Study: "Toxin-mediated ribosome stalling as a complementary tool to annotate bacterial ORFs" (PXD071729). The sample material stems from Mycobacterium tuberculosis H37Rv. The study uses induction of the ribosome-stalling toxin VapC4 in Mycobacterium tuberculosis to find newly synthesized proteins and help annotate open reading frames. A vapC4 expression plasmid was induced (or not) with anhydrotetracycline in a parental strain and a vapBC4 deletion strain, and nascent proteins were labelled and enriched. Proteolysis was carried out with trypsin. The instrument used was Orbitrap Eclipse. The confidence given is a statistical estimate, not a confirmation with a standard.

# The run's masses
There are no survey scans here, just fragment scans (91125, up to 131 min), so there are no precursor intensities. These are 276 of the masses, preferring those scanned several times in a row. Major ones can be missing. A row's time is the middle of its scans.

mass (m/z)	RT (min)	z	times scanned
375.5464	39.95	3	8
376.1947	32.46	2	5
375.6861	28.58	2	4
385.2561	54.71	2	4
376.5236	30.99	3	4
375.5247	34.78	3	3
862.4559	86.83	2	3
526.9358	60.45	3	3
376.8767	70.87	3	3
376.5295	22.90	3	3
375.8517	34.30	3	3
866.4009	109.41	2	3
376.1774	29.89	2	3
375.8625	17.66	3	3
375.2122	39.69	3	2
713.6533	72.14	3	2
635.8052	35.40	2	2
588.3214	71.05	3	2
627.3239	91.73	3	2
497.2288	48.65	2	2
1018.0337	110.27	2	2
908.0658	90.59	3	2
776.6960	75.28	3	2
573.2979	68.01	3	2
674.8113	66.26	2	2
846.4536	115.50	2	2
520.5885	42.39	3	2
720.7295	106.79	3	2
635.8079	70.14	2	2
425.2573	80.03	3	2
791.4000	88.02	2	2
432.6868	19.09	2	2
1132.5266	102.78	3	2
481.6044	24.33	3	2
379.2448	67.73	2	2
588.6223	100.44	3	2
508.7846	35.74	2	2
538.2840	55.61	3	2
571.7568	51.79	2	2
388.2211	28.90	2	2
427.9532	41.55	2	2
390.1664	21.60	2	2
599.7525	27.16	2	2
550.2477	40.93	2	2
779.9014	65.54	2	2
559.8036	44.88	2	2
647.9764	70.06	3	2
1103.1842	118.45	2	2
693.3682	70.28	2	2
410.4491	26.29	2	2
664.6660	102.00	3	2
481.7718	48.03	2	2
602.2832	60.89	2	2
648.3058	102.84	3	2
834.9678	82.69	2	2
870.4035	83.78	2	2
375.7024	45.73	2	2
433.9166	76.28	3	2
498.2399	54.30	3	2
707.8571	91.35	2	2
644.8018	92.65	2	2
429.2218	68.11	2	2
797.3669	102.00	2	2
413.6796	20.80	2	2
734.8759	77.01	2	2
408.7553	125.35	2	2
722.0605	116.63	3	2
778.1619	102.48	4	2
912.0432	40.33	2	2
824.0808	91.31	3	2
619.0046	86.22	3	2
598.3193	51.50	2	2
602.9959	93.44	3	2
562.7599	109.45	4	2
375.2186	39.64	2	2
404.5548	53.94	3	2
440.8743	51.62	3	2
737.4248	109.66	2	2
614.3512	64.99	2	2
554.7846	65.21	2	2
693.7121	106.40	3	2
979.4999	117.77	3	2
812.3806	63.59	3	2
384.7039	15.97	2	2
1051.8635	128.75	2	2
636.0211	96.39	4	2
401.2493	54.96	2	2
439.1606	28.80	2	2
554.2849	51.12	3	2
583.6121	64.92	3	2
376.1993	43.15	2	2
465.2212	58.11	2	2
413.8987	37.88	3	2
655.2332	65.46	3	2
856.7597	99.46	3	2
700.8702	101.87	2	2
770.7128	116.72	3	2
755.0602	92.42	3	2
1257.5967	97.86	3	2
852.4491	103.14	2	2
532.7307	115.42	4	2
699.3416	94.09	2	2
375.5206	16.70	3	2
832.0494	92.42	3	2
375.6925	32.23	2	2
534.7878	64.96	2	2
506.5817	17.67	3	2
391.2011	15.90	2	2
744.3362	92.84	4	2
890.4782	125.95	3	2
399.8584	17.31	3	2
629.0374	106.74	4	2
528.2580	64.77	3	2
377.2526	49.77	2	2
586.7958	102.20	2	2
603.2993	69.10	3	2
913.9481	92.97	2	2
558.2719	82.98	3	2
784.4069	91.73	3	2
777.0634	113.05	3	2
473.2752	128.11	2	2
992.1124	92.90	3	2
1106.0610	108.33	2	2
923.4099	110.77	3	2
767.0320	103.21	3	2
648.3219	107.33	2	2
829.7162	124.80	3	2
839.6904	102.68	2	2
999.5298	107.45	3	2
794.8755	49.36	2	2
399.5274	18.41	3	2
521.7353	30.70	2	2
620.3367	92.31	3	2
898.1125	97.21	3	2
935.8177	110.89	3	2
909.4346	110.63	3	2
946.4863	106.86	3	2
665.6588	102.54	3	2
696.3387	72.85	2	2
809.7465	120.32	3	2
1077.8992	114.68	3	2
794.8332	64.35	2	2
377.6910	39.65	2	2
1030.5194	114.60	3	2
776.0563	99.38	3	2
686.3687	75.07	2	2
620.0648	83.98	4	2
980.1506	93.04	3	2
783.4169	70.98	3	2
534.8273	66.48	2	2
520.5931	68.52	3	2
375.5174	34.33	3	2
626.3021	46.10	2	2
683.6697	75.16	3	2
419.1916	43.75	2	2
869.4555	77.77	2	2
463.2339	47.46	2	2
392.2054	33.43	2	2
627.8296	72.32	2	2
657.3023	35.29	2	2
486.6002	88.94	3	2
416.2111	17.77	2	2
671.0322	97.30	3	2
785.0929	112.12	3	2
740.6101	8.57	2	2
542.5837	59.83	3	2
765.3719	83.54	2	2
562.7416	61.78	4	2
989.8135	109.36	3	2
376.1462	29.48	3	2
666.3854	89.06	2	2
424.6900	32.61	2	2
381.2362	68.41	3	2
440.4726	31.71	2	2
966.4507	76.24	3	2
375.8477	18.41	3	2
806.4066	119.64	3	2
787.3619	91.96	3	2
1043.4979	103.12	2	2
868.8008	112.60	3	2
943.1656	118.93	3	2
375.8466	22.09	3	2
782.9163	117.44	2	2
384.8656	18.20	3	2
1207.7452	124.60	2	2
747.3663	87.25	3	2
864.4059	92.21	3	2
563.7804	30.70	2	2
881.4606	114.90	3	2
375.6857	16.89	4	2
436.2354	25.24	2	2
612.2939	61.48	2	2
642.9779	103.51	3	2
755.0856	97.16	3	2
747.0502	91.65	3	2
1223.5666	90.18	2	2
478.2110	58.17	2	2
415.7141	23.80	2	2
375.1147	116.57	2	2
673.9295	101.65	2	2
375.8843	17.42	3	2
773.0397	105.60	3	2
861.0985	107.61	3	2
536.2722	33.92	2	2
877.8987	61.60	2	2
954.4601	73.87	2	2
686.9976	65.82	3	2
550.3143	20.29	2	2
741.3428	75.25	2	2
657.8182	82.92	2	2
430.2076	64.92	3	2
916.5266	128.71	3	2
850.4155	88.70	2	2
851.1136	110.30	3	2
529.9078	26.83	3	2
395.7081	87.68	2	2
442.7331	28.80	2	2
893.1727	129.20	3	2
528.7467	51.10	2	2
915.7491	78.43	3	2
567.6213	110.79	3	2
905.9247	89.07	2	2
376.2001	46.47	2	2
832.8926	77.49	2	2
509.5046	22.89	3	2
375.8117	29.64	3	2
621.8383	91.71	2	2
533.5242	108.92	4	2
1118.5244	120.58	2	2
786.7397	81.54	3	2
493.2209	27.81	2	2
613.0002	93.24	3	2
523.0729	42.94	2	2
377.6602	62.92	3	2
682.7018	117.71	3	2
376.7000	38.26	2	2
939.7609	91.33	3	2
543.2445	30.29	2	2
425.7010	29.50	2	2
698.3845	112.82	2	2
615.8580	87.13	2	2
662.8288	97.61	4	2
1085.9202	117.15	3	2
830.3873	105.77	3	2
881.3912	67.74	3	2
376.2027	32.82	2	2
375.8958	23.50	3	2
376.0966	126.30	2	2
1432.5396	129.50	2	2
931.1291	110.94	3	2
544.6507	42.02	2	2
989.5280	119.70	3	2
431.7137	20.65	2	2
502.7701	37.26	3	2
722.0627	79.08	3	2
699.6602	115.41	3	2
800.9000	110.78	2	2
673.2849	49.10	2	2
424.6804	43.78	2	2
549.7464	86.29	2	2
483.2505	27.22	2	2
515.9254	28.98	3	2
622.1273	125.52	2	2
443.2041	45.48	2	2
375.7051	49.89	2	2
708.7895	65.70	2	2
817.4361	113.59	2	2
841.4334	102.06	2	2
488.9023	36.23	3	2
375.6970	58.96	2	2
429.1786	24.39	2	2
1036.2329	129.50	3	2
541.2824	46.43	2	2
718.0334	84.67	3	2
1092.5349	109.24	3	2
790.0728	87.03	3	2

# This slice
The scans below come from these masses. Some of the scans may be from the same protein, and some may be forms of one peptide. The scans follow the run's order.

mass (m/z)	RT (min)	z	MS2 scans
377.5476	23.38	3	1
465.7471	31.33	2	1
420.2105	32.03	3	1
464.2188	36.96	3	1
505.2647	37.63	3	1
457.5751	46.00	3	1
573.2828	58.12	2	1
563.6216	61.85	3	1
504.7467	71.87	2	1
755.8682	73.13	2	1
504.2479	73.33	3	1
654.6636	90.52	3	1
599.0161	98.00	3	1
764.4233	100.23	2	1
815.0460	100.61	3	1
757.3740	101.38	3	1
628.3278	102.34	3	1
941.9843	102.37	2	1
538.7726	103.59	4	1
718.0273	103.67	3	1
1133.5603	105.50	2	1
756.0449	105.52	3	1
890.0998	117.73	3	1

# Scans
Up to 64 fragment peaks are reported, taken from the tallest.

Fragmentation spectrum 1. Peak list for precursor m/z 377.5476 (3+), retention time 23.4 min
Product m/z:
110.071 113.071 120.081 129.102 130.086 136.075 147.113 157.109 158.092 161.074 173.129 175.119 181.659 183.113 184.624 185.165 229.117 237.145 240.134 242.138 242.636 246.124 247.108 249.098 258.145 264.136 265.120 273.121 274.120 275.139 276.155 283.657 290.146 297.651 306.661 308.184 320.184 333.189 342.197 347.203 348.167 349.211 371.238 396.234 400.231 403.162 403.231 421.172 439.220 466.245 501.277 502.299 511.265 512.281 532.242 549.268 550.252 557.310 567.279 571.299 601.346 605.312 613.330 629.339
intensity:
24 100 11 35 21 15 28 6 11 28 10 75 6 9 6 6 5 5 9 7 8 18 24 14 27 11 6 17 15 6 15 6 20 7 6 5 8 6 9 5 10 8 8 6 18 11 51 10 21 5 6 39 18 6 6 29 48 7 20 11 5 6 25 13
Leading candidate: RKDTQVLDR (prob. 0.99)
Fragment annotation:
- y1-18, 157.109
- y1-17, 158.092
- y1, 175.119
- b4-18^2, 242.138
- y2-17, 273.121
- y2, 290.146
- b5-17^2, 306.661
- b3, 400.231
- y3, 403.231
- b4, 501.277
- y4, 502.299
- a5, 601.346
- y5-17, 613.330
- b5, 629.339

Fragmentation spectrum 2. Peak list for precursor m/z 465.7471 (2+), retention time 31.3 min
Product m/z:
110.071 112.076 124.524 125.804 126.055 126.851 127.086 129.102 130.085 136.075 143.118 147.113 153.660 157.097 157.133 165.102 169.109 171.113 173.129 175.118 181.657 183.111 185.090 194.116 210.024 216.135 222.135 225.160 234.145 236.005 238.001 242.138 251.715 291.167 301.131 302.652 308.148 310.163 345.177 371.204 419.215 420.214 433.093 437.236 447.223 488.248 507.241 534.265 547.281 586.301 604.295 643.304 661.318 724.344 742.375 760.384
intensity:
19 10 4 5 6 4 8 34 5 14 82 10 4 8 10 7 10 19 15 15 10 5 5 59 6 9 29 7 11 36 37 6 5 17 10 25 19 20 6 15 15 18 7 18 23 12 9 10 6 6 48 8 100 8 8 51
Leading candidate: GIVGPSEGSK (prob. 0.99)
Fragment annotation:
- y1-18, 129.102
- y1-17, 130.085
- a2, 143.118
- y1, 147.113
- int(VG), 157.097
- b2, 171.113
- y2-18, 216.135
- y2, 234.145
- y3, 291.167
- y6^2, 302.652
- y4, 420.214
- y9^2, 437.236
- y5, 507.241
- y6, 604.295
- y7-18, 643.304
- y7, 661.318
- y8-18, 742.375
- y8, 760.384

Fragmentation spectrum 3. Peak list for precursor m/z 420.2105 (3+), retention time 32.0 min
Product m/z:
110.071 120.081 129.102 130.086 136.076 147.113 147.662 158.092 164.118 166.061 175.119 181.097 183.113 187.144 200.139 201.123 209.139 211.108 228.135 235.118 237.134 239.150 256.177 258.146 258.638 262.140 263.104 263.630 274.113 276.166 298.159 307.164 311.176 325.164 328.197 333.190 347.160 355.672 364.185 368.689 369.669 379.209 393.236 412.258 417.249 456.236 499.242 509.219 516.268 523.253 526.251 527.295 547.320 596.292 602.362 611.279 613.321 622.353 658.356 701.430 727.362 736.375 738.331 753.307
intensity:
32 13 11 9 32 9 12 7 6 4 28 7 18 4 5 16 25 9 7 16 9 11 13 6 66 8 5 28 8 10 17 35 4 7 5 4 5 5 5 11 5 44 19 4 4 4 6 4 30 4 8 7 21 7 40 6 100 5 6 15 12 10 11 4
Leading candidate: VRHIDDFNDK (prob. 0.99)
Fragment annotation:
- Imm-H, 110.071
- b2-17^2, 120.081
- y1-18, 129.102
- y1-17, 130.086
- y1, 147.113
- b2-17, 239.150
- b2, 256.177
- y2, 262.140
- b5^2, 311.176
- b6^2, 368.689
- b3, 393.236
- b8^2, 499.242
- y4, 523.253
- b6, 736.375
- y6, 753.307
Looks chimeric with: INPHGFR [z=2] - y1 175.119, b2 228.135, y3 379.209, y4 516.268, y5 613.321, y6 727.362

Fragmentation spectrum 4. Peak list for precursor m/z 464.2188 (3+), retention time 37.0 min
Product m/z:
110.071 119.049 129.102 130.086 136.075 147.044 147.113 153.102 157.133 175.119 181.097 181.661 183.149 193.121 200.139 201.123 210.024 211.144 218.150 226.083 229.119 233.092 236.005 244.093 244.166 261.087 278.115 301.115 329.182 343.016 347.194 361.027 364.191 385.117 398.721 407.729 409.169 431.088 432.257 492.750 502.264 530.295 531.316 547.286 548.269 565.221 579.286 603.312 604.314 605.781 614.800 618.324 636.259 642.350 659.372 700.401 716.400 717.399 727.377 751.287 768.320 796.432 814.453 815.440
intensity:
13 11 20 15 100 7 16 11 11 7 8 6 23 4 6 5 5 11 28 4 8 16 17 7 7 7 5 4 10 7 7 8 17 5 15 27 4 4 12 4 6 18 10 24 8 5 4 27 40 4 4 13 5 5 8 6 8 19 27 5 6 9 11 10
Leading candidate: YNEGMHQAIEAK (prob. 0.99)
Fragment annotation:
- Imm-H, 110.071
- y1-18, 129.102
- y1-17, 130.086
- Imm-Y, 136.075
- y1, 147.113
- y2-18, 200.139
- y2-17, 201.123
- y2, 218.150
- b2-17, 261.087
- b2, 278.115
- int(NEG), 301.115
- y3-18, 329.182
- y3, 347.194
- y7^2, 398.721
- y9^2, 492.750
- y5, 531.316
- y10-18^2, 548.269
- y11-17^2, 605.781
- y6-17, 642.350
- y6, 659.372
- y7, 796.432

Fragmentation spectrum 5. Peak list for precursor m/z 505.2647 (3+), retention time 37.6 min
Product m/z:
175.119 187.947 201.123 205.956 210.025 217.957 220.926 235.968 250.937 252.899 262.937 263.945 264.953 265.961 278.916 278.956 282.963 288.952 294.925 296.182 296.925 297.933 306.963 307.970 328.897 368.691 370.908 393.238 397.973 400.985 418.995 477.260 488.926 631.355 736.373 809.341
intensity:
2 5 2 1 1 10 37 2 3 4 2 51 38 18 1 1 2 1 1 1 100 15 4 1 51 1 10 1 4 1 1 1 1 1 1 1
Compared with scan 3, the neutral mass is about 255.16 Da heavier. Shared peaks include scan 3's b3, b6 and b6^2.
Leading candidate: VRHIDDFNDKVR (prob. 0.90)
Fragment annotation:
- y1, 175.119
- b6^2, 368.691
- b3, 393.238
- y5, 631.355
- b6, 736.373

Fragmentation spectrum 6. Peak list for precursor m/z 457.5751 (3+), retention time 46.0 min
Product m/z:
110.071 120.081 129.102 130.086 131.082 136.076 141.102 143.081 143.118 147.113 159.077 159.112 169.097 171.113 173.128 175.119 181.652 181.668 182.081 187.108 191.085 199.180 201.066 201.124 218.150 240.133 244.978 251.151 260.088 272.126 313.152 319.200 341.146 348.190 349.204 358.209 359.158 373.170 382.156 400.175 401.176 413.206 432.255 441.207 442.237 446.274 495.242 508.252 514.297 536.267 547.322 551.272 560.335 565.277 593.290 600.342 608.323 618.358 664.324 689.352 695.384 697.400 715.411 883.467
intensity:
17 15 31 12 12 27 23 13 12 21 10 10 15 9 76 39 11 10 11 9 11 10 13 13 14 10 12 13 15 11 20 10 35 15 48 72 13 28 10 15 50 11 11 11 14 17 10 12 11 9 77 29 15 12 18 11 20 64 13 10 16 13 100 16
Leading candidate: M[+15.9949]PHLLVAGSTGSGK (prob. 0.90)
Fragment annotation:
- Imm-H, 110.071
- y1-18, 129.102
- y1-17, 130.086
- y1, 147.113
- y2-17, 187.108
- y4, 348.190
- b3, 382.156
- b4, 495.242
- y6, 536.267
- y7, 593.290
- b5, 608.323
- y8, 664.324

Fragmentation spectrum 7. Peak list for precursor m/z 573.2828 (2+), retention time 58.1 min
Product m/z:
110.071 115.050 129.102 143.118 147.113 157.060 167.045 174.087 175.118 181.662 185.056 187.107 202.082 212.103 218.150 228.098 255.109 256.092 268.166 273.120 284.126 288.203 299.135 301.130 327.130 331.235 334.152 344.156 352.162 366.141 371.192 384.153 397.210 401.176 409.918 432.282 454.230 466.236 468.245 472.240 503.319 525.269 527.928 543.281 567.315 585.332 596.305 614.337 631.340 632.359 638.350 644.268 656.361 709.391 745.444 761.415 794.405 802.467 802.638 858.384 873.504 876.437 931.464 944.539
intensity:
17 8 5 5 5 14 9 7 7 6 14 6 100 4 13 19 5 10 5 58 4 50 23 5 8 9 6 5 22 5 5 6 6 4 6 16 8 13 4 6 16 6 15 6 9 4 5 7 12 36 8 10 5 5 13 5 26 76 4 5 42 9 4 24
Leading candidate: DVHYEVDLR (prob. 0.99)
Fragment annotation:
- Imm-H, 110.071
- y1, 175.118
- a2, 187.107
- y2, 288.203
- b3-18, 334.152
- b3, 352.162
- y7^2, 466.236
- y5, 631.340
- b5, 644.268
- y6, 794.405
- y7, 931.464
Looks chimeric with: SNAAGIEATLAK [z=2] - y1 147.113, b2 202.082, y2 218.150, b3 273.120, y3 331.235, b4 344.156, b5 401.176, y4 432.282, y5 503.319, y6 632.359, y7 745.444, y8 802.467, y9 873.504, y10 944.539

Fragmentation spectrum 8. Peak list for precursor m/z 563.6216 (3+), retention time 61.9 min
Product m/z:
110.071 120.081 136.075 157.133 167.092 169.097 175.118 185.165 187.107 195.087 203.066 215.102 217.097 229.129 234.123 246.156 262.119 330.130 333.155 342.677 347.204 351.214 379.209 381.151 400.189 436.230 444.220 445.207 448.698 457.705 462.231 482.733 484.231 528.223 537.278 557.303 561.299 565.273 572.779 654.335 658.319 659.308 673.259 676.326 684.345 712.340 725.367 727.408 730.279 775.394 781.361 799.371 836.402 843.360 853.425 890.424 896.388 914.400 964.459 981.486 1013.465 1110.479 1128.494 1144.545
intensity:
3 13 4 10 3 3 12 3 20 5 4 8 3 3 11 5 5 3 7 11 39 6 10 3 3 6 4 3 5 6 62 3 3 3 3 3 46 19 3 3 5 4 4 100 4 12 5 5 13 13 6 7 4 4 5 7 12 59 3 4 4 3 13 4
Leading candidate: NFAVIYQQANAHGQK (prob. 0.90)
Fragment annotation:
- Imm-H, 110.071
- Imm-F, 120.081
- Imm-Y, 136.075
- a2, 234.123
- b2, 262.119
- b3, 333.155
- y9-17^2, 482.733
- y10^2, 572.779
- y6, 654.335
- y7, 725.367
- y8-17, 836.402
- y8, 853.425
- y9-17, 964.459
- y9, 981.486
- y10, 1144.545
Looks chimeric with: ALGHGEFSDVDVDTAR [z=3] - y1 175.118, y2 246.156, y3 347.204, b4 379.209, b5 436.230, y4 462.231, y5 561.299, b6 565.273, y6 676.326, b7 712.340, y7 775.394, b8 799.371, y8 890.424, b9 914.400, b10 1013.465, b11 1128.494

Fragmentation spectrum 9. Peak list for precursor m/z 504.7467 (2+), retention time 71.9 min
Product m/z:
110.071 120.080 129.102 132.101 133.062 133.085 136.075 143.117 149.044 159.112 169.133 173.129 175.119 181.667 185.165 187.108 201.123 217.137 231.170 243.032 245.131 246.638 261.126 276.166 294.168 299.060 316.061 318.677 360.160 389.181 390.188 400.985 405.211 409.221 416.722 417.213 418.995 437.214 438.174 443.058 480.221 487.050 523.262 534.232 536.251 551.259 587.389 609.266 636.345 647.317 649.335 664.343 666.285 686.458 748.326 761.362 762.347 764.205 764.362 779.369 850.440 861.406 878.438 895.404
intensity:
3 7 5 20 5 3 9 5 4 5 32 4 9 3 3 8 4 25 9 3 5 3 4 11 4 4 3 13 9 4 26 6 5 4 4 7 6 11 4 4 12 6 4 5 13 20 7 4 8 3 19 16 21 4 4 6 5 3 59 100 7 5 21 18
Leading candidate: LMDLMETR (prob. 0.99)
Fragment annotation:
- y1, 175.119
- a2, 217.137
- b2, 245.131
- y2, 276.166
- b3, 360.160
- y3, 405.211
- y4, 536.251
- y5, 649.335
- y6, 764.362
- y7, 895.404

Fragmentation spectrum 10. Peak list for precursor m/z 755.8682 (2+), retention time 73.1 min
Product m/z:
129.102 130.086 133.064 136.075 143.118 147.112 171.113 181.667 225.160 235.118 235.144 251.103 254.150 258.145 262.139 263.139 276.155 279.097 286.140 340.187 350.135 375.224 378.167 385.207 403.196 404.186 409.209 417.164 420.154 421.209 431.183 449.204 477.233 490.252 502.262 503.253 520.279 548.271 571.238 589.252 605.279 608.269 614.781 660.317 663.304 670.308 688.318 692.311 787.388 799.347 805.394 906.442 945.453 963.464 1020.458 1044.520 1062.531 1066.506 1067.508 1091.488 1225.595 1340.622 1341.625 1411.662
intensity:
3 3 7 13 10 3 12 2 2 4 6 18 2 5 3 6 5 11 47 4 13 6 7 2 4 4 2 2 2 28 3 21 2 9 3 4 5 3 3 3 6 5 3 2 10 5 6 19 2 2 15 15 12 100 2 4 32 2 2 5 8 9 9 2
Leading candidate: VADYVGTLSDDVEK (prob. 0.99)
Fragment annotation:
- y1-18, 129.102
- y1-17, 130.086
- Imm-Y, 136.075
- a2, 143.118
- y1, 147.112
- b2, 171.113
- int(YV-28), 235.144
- int(DY-28), 251.103
- a3, 258.145
- int(YV), 263.139
- y2, 276.155
- int(DY), 279.097
- b3, 286.140
- int(ADY), 350.135
- y3, 375.224
- int(DYV), 378.167
- y7^2, 403.196
- int(SDDV), 417.164
- a4, 421.209
- b4, 449.204
- y4, 490.252
- a5, 520.279
- b5, 548.271
- y5, 605.279
- y6, 692.311
- y7-18, 787.388
- y7, 805.394
- y9-18, 945.453
- y9, 963.464
- y10-18, 1044.520
- y10, 1062.531
- y11, 1225.595
- y12, 1340.622
- y12+i, 1341.625
- y13, 1411.662

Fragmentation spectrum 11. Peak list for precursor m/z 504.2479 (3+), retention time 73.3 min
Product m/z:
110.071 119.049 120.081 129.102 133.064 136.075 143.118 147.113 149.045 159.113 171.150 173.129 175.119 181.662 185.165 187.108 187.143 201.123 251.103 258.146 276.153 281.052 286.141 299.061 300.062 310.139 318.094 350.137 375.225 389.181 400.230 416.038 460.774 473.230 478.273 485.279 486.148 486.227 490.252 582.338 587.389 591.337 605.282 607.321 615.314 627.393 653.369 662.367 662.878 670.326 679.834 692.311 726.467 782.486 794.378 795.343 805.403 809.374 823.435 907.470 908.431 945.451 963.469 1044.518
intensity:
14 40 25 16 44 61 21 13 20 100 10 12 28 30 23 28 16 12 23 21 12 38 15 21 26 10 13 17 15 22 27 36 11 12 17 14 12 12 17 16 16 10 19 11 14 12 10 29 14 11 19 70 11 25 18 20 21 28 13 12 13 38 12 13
Same neutral mass as scan 10, at another charge and at about the same time. Shared peaks include scan 10's b3, y1, y2, y3, y4, y6, y7 and y9.
Leading candidate: VADYVGTLSDDVEK (prob. 0.99)
Fragment annotation:
- y1-18, 129.102
- Imm-Y, 136.075
- a2, 143.118
- y1, 147.113
- a3, 258.146
- y2, 276.153
- b3, 286.141
- int(SDD), 318.094
- int(ADY), 350.137
- y3, 375.225
- y4-17, 473.230
- y4, 490.252
- y6, 692.311
- y7, 805.403
- y9-18, 945.451
- y9, 963.469
- y10-18, 1044.518

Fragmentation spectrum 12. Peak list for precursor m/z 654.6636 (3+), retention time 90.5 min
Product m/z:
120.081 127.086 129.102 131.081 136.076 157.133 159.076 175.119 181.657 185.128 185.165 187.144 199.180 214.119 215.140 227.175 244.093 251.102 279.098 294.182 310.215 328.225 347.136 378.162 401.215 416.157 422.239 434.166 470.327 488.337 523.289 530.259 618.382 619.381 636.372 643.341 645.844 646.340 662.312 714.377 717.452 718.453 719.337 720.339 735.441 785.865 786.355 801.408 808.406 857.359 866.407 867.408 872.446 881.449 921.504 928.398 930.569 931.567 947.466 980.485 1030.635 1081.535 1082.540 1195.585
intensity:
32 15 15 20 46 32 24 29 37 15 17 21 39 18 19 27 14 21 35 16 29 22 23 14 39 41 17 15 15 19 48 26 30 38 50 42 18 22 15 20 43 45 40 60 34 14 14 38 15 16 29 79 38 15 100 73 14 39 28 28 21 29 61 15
Leading candidate: SAANTHM[+15.9949]AGAIGEVLTQFK (prob. 0.99)
Fragment annotation:
- Imm-F, 120.081
- y1-18, 129.102
- a2, 131.081
- b2, 159.076
- y2, 294.182
- int(M[+15.9949]AGA), 347.136
- y3, 422.239
- y4, 523.289
- y5, 636.372
- y6, 735.441
- y15-17^2, 801.408
- b9, 857.359
- y8, 921.504
- b10, 928.398
Looks chimeric with: ALQDLAHVGSVASALEPER [z=3] - y1 175.119, b2 185.128, y3 401.215, y4 530.259, y5 643.341, y6 714.377, y8 872.446

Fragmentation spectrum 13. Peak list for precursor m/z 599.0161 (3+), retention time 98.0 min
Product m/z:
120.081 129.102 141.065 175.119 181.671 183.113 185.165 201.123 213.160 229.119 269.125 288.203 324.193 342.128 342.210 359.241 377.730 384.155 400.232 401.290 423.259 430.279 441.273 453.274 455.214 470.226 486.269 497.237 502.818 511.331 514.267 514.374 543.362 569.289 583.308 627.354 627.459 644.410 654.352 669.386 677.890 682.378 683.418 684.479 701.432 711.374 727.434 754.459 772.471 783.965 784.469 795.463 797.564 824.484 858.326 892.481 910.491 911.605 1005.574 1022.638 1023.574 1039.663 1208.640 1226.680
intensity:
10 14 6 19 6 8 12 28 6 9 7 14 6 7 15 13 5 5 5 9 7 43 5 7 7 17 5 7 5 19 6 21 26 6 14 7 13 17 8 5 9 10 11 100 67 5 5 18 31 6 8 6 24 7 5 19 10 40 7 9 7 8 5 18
Leading candidate: EVLVKPDELAGTLAAIR (prob. 0.99)
Fragment annotation:
- y1, 175.119
- int(VL-28), 185.165
- a2, 201.123
- int(VL), 213.160
- b2, 229.119
- y2, 288.203
- b3-18, 324.193
- int(PDE), 342.128
- y3, 359.241
- y8-18^2, 377.730
- b4-18, 423.259
- y4, 430.279
- b4, 441.273
- int(PDEL), 455.214
- int(KPDE), 470.226
- y5, 543.362
- y6, 644.410
- y13^2, 677.890
- y7-18, 683.418
- y7, 701.432
- y8-18, 754.459
- y8, 772.471
- y15^2, 783.965
- y15^2+i, 784.469
- b8-18, 892.481
- b8, 910.491
- b9, 1023.574
- y12, 1226.680
Looks chimeric with: GTQNLGLLILR [z=2] - y3 401.290, b5 514.267, y4 514.374, y5 627.459, y6 684.479, y7 797.564, y8 911.605, y9 1039.663

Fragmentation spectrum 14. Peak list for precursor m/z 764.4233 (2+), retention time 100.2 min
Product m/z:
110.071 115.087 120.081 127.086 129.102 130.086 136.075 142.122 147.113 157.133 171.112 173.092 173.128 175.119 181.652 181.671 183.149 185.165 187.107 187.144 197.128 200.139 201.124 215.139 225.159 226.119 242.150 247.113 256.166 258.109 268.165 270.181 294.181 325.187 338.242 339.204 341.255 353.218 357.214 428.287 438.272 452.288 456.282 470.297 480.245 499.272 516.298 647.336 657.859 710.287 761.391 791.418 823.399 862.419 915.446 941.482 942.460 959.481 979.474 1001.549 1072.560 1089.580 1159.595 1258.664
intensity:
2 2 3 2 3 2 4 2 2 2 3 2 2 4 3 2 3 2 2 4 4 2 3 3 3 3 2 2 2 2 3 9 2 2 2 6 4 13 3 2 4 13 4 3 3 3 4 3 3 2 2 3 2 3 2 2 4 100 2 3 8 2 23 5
Leading candidate: LGVVSIPTNMPMIR (prob. 0.99)
Fragment annotation:
- b2, 171.112
- int(SI-28), 173.128
- y1, 175.119
- int(VS), 187.107
- int(SI), 201.124
- int(GVV), 256.166
- b3, 270.181
- a5, 428.287
- b5-18, 438.272
- b5, 456.282
- y8^2, 480.245
- y4-17, 499.272
- y4, 516.298
- y5, 647.336
- y7, 862.419
- y8-17, 942.460
- y8, 959.481
- y9, 1072.560
- y10, 1159.595
- y11, 1258.664

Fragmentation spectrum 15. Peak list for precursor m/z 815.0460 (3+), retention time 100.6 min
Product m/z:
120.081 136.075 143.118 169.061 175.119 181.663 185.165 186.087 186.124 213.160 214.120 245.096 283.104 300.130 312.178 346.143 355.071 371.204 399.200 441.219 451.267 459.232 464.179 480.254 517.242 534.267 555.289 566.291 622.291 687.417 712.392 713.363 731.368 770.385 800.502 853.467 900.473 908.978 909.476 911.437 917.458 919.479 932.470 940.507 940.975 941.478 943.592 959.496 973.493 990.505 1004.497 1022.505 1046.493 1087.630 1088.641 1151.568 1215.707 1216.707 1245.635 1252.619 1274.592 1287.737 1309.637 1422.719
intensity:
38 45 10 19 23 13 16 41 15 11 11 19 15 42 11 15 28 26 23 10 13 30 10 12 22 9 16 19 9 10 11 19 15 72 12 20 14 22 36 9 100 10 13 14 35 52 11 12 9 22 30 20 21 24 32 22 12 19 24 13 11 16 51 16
Leading candidate: VAYNADITYGTNNEFGFDYLR (prob. 0.90)
Fragment annotation:
- Imm-F, 120.081
- Imm-Y, 136.075
- a2, 143.118
- y1, 175.119
- y3, 451.267
- y7^2, 459.232
- int(YNAD), 464.179
- y4, 566.291
- y5, 713.363
- y6, 770.385
- y7, 917.458
- y8, 1046.493
- y10, 1274.592
Looks chimeric with: GQNVYPM[+15.9949]TLLGTFSPYM[+15.9949]VVHR [z=3] - b2 186.087, b3 300.130, y2 312.178, b4 399.200, y8 1004.497, y9 1151.568, y10 1252.619, y11 1309.637, y12 1422.719

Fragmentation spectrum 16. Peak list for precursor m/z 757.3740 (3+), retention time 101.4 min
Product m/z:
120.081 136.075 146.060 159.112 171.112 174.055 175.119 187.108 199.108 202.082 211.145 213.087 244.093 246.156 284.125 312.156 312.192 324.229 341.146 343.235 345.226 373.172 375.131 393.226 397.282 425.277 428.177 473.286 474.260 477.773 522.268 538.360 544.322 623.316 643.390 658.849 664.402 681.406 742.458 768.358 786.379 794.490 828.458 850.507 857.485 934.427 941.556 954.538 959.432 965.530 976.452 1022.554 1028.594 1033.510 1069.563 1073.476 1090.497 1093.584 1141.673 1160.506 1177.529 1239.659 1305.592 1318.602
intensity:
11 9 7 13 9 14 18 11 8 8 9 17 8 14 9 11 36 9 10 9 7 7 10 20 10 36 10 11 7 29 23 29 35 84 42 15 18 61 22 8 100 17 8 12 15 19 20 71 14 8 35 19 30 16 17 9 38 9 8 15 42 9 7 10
Leading candidate: TPLIISGPADGASNW[+3.9949]YTEFAR (prob. 0.90)
Fragment annotation:
- Imm-F, 120.081
- Imm-Y, 136.075
- a2, 171.112
- y1, 175.119
- b2, 199.108
- int(SN), 202.082
- int(PL), 211.145
- int(ADG), 244.093
- y2, 246.156
- int(PAD), 284.125
- b3, 312.192
- int(PLI), 324.229
- int(GPAD), 341.146
- y3, 393.226
- a4, 397.282
- b4, 425.277
- y4, 522.268
- b5, 538.360
- y5, 623.316
- b7-18, 664.402
- y6, 786.379
- b9, 850.507
- y7-17, 959.432
- b10, 965.530
- y7, 976.452
- b11, 1022.554
- y8-17, 1073.476
- y8, 1090.497
- b12, 1093.584
- y9-17, 1160.506
- y9, 1177.529
- y11, 1305.592

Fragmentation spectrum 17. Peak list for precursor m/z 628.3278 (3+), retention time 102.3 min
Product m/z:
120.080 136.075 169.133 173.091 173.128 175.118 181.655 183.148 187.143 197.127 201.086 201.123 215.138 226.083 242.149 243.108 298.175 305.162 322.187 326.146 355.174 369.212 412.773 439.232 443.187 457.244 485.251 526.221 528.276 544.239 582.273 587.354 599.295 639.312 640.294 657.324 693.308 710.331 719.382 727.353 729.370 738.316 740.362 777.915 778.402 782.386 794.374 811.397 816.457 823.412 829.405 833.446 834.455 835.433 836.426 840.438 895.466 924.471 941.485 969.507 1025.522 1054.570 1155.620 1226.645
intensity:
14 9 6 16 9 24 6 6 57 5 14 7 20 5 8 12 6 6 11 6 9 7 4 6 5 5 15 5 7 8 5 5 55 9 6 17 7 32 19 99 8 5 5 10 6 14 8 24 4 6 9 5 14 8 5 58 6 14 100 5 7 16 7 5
Leading candidate: AENQTLATITLQNYFR (prob. 0.99)
Fragment annotation:
- Imm-F, 120.080
- Imm-Y, 136.075
- a2, 173.091
- y1, 175.118
- int(TL-28), 187.143
- int(TL-18), 197.127
- b2, 201.086
- int(TL), 215.138
- int(LQ), 242.149
- int(NQ), 243.108
- y2-17, 305.162
- y2, 322.187
- b4, 443.187
- int(NQTL), 457.244
- y3, 485.251
- b5-18, 526.221
- b5, 544.239
- y4-17, 582.273
- y4, 599.295
- b6-18, 639.312
- b6-17, 640.294
- b6, 657.324
- y5-17, 710.331
- y5, 727.353
- b8-18, 811.397
- y6-17, 823.412
- b8, 829.405
- y14-17^2, 833.446
- y6, 840.438
- b9-18, 924.471
- y7, 941.485
- b10-18, 1025.522
- y8, 1054.570
- y9, 1155.620
- y10, 1226.645

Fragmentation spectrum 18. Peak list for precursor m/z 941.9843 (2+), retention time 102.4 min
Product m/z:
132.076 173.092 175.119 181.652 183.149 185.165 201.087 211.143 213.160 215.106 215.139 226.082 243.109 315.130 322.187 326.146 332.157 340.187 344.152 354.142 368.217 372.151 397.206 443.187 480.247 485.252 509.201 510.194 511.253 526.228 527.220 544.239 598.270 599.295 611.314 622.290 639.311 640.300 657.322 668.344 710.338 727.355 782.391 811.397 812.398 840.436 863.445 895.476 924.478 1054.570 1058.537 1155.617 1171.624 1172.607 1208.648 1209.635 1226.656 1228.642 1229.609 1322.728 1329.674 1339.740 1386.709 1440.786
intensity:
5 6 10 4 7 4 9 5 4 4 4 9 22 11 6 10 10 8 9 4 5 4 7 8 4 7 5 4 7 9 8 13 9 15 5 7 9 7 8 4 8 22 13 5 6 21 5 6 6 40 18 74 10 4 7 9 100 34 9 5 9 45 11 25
Same neutral mass as scan 17, in a different charge state and at about the same time. Shared peaks include that scan's y2, y3, y4, y5, y6, y8, y9 and y10.
Leading candidate: AENQTLATITLQNYFR (prob. 0.99)
Fragment annotation:
- a2, 173.092
- y1, 175.119
- b2, 201.087
- int(TL), 215.139
- int(NQ), 243.109
- b3, 315.130
- y2, 322.187
- int(ENQ-18), 354.142
- int(ENQ), 372.151
- b4, 443.187
- y3, 485.252
- b5-18, 526.228
- b5, 544.239
- y4, 599.295
- b6-18, 639.311
- b6-17, 640.300
- b6, 657.322
- y5, 727.355
- b8-18, 811.397
- y6, 840.436
- b9-18, 924.478
- y8, 1054.570
- y9, 1155.617
- y10-18, 1208.648
- y10-17, 1209.635
- y10, 1226.656
- y11, 1339.740
- y12, 1440.786

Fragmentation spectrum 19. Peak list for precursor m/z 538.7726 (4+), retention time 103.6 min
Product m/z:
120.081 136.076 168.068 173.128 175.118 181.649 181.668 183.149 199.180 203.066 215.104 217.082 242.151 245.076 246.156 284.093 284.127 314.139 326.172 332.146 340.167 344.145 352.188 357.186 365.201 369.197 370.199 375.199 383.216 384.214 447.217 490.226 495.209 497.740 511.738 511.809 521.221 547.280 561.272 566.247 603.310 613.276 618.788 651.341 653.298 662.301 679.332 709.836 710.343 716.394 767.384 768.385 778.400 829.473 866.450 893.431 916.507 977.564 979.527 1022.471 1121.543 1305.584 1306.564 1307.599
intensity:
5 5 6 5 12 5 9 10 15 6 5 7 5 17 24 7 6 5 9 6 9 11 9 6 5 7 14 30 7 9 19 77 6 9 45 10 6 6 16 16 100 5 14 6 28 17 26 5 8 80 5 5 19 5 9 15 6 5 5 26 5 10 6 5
Leading candidate: GHHYAIVDEVDSILIDEAR (prob. 0.99)
Fragment annotation:
- Imm-Y, 136.076
- y1, 175.118
- int(DS), 203.066
- int(VD), 215.104
- int(DE-28), 217.082
- int(DE), 245.076
- y2, 246.156
- b3-18, 314.139
- b3, 332.146
- b6^2, 340.167
- int(VDE), 344.145
- y3-18, 357.186
- y3, 375.199
- b8^2, 447.217
- y4, 490.226
- b4, 495.209
- b9^2, 511.738
- b10^2, 561.272
- b5, 566.247
- y5, 603.310
- b11^2, 618.788
- a6, 651.341
- b12-18^2, 653.298
- b12^2, 662.301
- b6, 679.332
- b13-18^2, 709.836
- b13-18^2+i, 710.343
- y6, 716.394
- b7, 778.400
- y7, 829.473
- b8, 893.431
- y8, 916.507
- b9, 1022.471
- b10, 1121.543
- b12-18, 1305.584

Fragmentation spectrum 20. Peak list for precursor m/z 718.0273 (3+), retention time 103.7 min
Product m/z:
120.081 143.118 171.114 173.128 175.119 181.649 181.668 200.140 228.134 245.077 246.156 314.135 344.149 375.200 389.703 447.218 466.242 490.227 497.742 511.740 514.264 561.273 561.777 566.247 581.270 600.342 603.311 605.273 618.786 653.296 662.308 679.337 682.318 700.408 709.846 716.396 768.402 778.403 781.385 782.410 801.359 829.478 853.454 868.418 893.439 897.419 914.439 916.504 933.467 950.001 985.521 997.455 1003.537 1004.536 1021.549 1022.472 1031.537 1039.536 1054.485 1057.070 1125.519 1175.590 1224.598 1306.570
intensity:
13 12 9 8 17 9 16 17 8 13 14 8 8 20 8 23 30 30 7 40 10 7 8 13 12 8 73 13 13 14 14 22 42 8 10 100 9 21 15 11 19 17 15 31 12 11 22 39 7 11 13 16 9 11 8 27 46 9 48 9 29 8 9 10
The same neutral mass as scan 19, in a different charge state and at about the same time. Shared peaks include scan 19's y1, y2, y3, y4, y5, y6, y7 and y8.
Leading candidate: GHHYAIVDEVDSILIDEAR (prob. 0.99)
Fragment annotation:
- y1, 175.119
- int(DE), 245.077
- y2, 246.156
- b3-18, 314.135
- y3, 375.200
- b7^2, 389.703
- b8^2, 447.218
- y4, 490.227
- b9^2, 511.740
- b10^2, 561.273
- b10^2+i, 561.777
- b5, 566.247
- y5, 603.311
- b11^2, 618.786
- b12-18^2, 653.296
- b12^2, 662.308
- b6, 679.337
- b13-18^2, 709.846
- y6, 716.396
- b7, 778.403
- y7, 829.478
- b8, 893.439
- y8, 916.504
- b9, 1022.472
- y9, 1031.537
Looks chimeric with: NLC[+57.0215]DLGAGLLAGESVTDGSFR [z=3] - b2 228.134, y4 466.242, y5 581.270, y6 682.318, y7 781.385, b8 801.359, y8 868.418, b9 914.439, y9 997.455, y10 1054.485, y11 1125.519

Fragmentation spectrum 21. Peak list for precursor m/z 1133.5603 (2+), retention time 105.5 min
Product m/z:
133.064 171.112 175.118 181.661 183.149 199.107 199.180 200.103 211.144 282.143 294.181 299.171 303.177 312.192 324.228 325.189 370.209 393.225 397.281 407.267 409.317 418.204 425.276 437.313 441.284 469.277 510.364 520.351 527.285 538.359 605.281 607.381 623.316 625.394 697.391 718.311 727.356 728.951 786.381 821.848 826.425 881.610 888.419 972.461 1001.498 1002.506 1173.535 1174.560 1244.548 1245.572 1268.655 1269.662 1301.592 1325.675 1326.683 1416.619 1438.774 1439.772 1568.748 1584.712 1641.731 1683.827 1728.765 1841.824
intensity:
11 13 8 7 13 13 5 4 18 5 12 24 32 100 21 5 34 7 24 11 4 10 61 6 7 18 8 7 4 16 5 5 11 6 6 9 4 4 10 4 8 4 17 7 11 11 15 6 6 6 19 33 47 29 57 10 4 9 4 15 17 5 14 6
Relative to scan 16, this peptide measures about 3.99 Da lighter. The peaks in common include scan 16's b2, b3, b4, b5, y1, y3, y5 and y6. Shifted by that mass: that scan's y7 to 972.461, y9 to 1173.535, y11 to 1301.592.
Leading candidate: TPLIISGPADGASNWYTEFAR (prob. 0.99)
Fragment annotation:
- a2, 171.112
- y1, 175.118
- int(PL-28), 183.149
- b2, 199.107
- int(PL), 211.144
- b3-18, 294.181
- b3, 312.192
- int(PLI), 324.228
- y3, 393.225
- a4, 397.281
- b4-18, 407.267
- b4, 425.276
- int(PLII), 437.313
- a5, 510.364
- b5-18, 520.351
- b5, 538.359
- b6-18, 607.381
- y5, 623.316
- b6, 625.394
- y6, 786.381
- y7, 972.461
- y9, 1173.535
- y11, 1301.592
- y12, 1416.619
- y14, 1584.712
- y15, 1641.731
- y16, 1728.765
Looks chimeric with: AVQAVLDEIGPAVIGLNADDQR [z=2] - b3 299.171, y2 303.177, b4 370.209, y3 418.204, b5 469.277, b7 697.391, y6 718.311, b8 826.425, y8 888.419, y9 1001.498, y12 1268.655, y13 1325.675, y14 1438.774

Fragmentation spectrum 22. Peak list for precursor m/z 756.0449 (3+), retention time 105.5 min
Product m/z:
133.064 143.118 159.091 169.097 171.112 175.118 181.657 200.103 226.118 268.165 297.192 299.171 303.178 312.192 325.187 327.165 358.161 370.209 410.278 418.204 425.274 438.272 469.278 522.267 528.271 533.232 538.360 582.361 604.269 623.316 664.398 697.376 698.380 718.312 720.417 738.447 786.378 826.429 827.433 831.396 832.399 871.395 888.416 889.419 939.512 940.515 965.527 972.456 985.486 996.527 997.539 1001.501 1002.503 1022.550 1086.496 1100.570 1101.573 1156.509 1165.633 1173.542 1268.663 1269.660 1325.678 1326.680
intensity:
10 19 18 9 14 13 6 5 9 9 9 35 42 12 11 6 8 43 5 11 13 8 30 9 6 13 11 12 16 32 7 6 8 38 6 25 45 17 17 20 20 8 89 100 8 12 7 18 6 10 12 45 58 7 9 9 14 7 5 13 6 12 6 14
The same neutral mass as scan 21, in a different charge state and at about the same time. The peaks in common include scan 21's b3, b4, b5, y1, y5, y6, y7 and y9.
Leading candidate: TPLIISGPADGASNWYTEFAR (prob. 0.99)
Fragment annotation:
- Imm-W, 159.091
- a2, 171.112
- y1, 175.118
- int(GPA), 226.118
- b3, 312.192
- b4, 425.274
- y4, 522.267
- b5, 538.360
- y5, 623.316
- b7-18, 664.398
- y6, 786.378
- b10, 965.527
- y7, 972.456
- b11, 1022.550
- y8, 1086.496
- y9-17, 1156.509
- y9, 1173.542
Looks chimeric with: AVQAVLDEIGPAVIGLNADDQR [z=3] - b3 299.171, y2 303.178, b4 370.209, y3 418.204, b5 469.278, y4 533.232, b6 582.361, y5 604.269, y6 718.312, b8 826.429, y7 831.396, y8 888.416, b9 939.512, y9 1001.501, y10 1100.570, y12 1268.663, y13 1325.678

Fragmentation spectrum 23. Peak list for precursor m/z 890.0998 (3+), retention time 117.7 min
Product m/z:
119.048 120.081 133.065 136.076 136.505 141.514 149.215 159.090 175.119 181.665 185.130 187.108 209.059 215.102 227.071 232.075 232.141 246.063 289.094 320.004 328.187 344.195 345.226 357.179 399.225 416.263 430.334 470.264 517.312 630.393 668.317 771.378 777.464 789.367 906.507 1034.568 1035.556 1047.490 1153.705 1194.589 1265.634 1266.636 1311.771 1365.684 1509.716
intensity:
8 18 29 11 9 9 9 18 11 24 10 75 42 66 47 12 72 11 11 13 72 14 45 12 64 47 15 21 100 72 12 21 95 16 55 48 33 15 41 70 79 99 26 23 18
Leading candidate: DVLAAGDFWGGAGSVAC[+57.0215]QEFITALGR (prob. 0.99)
Fragment annotation:
- Imm-F, 120.081
- Imm-W, 159.090
- y1, 175.119
- int(LA), 185.130
- a2, 187.108
- b2, 215.102
- int(AC[+57.0215]), 232.075
- y2, 232.141
- b3, 328.187
- y3, 345.226
- b4, 399.225
- y4, 416.263
- b5, 470.264
- y5, 517.312
- y6, 630.393
- b8-18, 771.378
- y7, 777.464
- y8, 906.507
- y9, 1034.568
- y10, 1194.589
- y11, 1265.634
- y11+i, 1266.636

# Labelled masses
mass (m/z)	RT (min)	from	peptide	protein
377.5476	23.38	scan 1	RKDTQVLDR	ftsK
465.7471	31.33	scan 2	GIVGPSEGSK	ftsK
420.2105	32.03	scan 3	VRHIDDFNDK	ftsK
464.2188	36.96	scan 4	YNEGMHQAIEAK	secA1
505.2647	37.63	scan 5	VRHIDDFNDKVR	ftsK
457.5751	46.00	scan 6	M[+15.9949]PHLLVAGSTGSGK	ftsK
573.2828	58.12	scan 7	DVHYEVDLR	secA1
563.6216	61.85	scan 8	NFAVIYQQANAHGQK	ESAT-6-like protein (A0A0E8NK05)
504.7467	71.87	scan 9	LMDLMETR	ftsK
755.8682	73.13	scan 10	VADYVGTLSDDVEK	secA1
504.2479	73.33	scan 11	VADYVGTLSDDVEK	secA1
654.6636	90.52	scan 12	SAANTHM[+15.9949]AGAIGEVLTQFK	ftsK
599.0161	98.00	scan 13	EVLVKPDELAGTLAAIR	ftsK
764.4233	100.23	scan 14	LGVVSIPTNMPMIR	secA1
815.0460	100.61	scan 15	VAYNADITYGTNNEFGFDYLR	secA1
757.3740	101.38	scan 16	TPLIISGPADGASNW[+3.9949]YTEFAR	secA1
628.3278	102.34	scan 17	AENQTLATITLQNYFR	secA1
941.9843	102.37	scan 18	AENQTLATITLQNYFR	secA1
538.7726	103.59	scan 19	GHHYAIVDEVDSILIDEAR	secA1
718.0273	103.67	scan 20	GHHYAIVDEVDSILIDEAR	secA1
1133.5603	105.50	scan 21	TPLIISGPADGASNWYTEFAR	secA1
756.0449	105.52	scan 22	TPLIISGPADGASNWYTEFAR	secA1
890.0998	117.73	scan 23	DVLAAGDFWGGAGSVAC[+57.0215]QEFITALGR	ESAT-6-like protein (A0A0E8NK05)

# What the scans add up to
- Scans 1, 2, 3, 5, 6, 9, 12 and 13: 8 peptides of DNA translocase FtsK (ftsK, P9WNA3). These scans cover residues 328-336, 360-378, 486-499, 574-585, 790-807 and 810-826 of its 831 residues.
- Scans 4, 7, 10, 11, 14, 15, 16, 17, 18, 19, 20, 21 and 22: 8 peptides of Protein translocase subunit SecA 1 (secA1, P9WGP5). These scans cover residues 20-33, 167-187, 201-240, 248-256, 330-341, 348-363 and 388-401 of its 949 residues.
- Scans 8 and 23: 2 peptides of ESAT-6-like protein (A4S10_04114, A0A0E8NK05). These scans cover residues 34-74 of its 94 residues.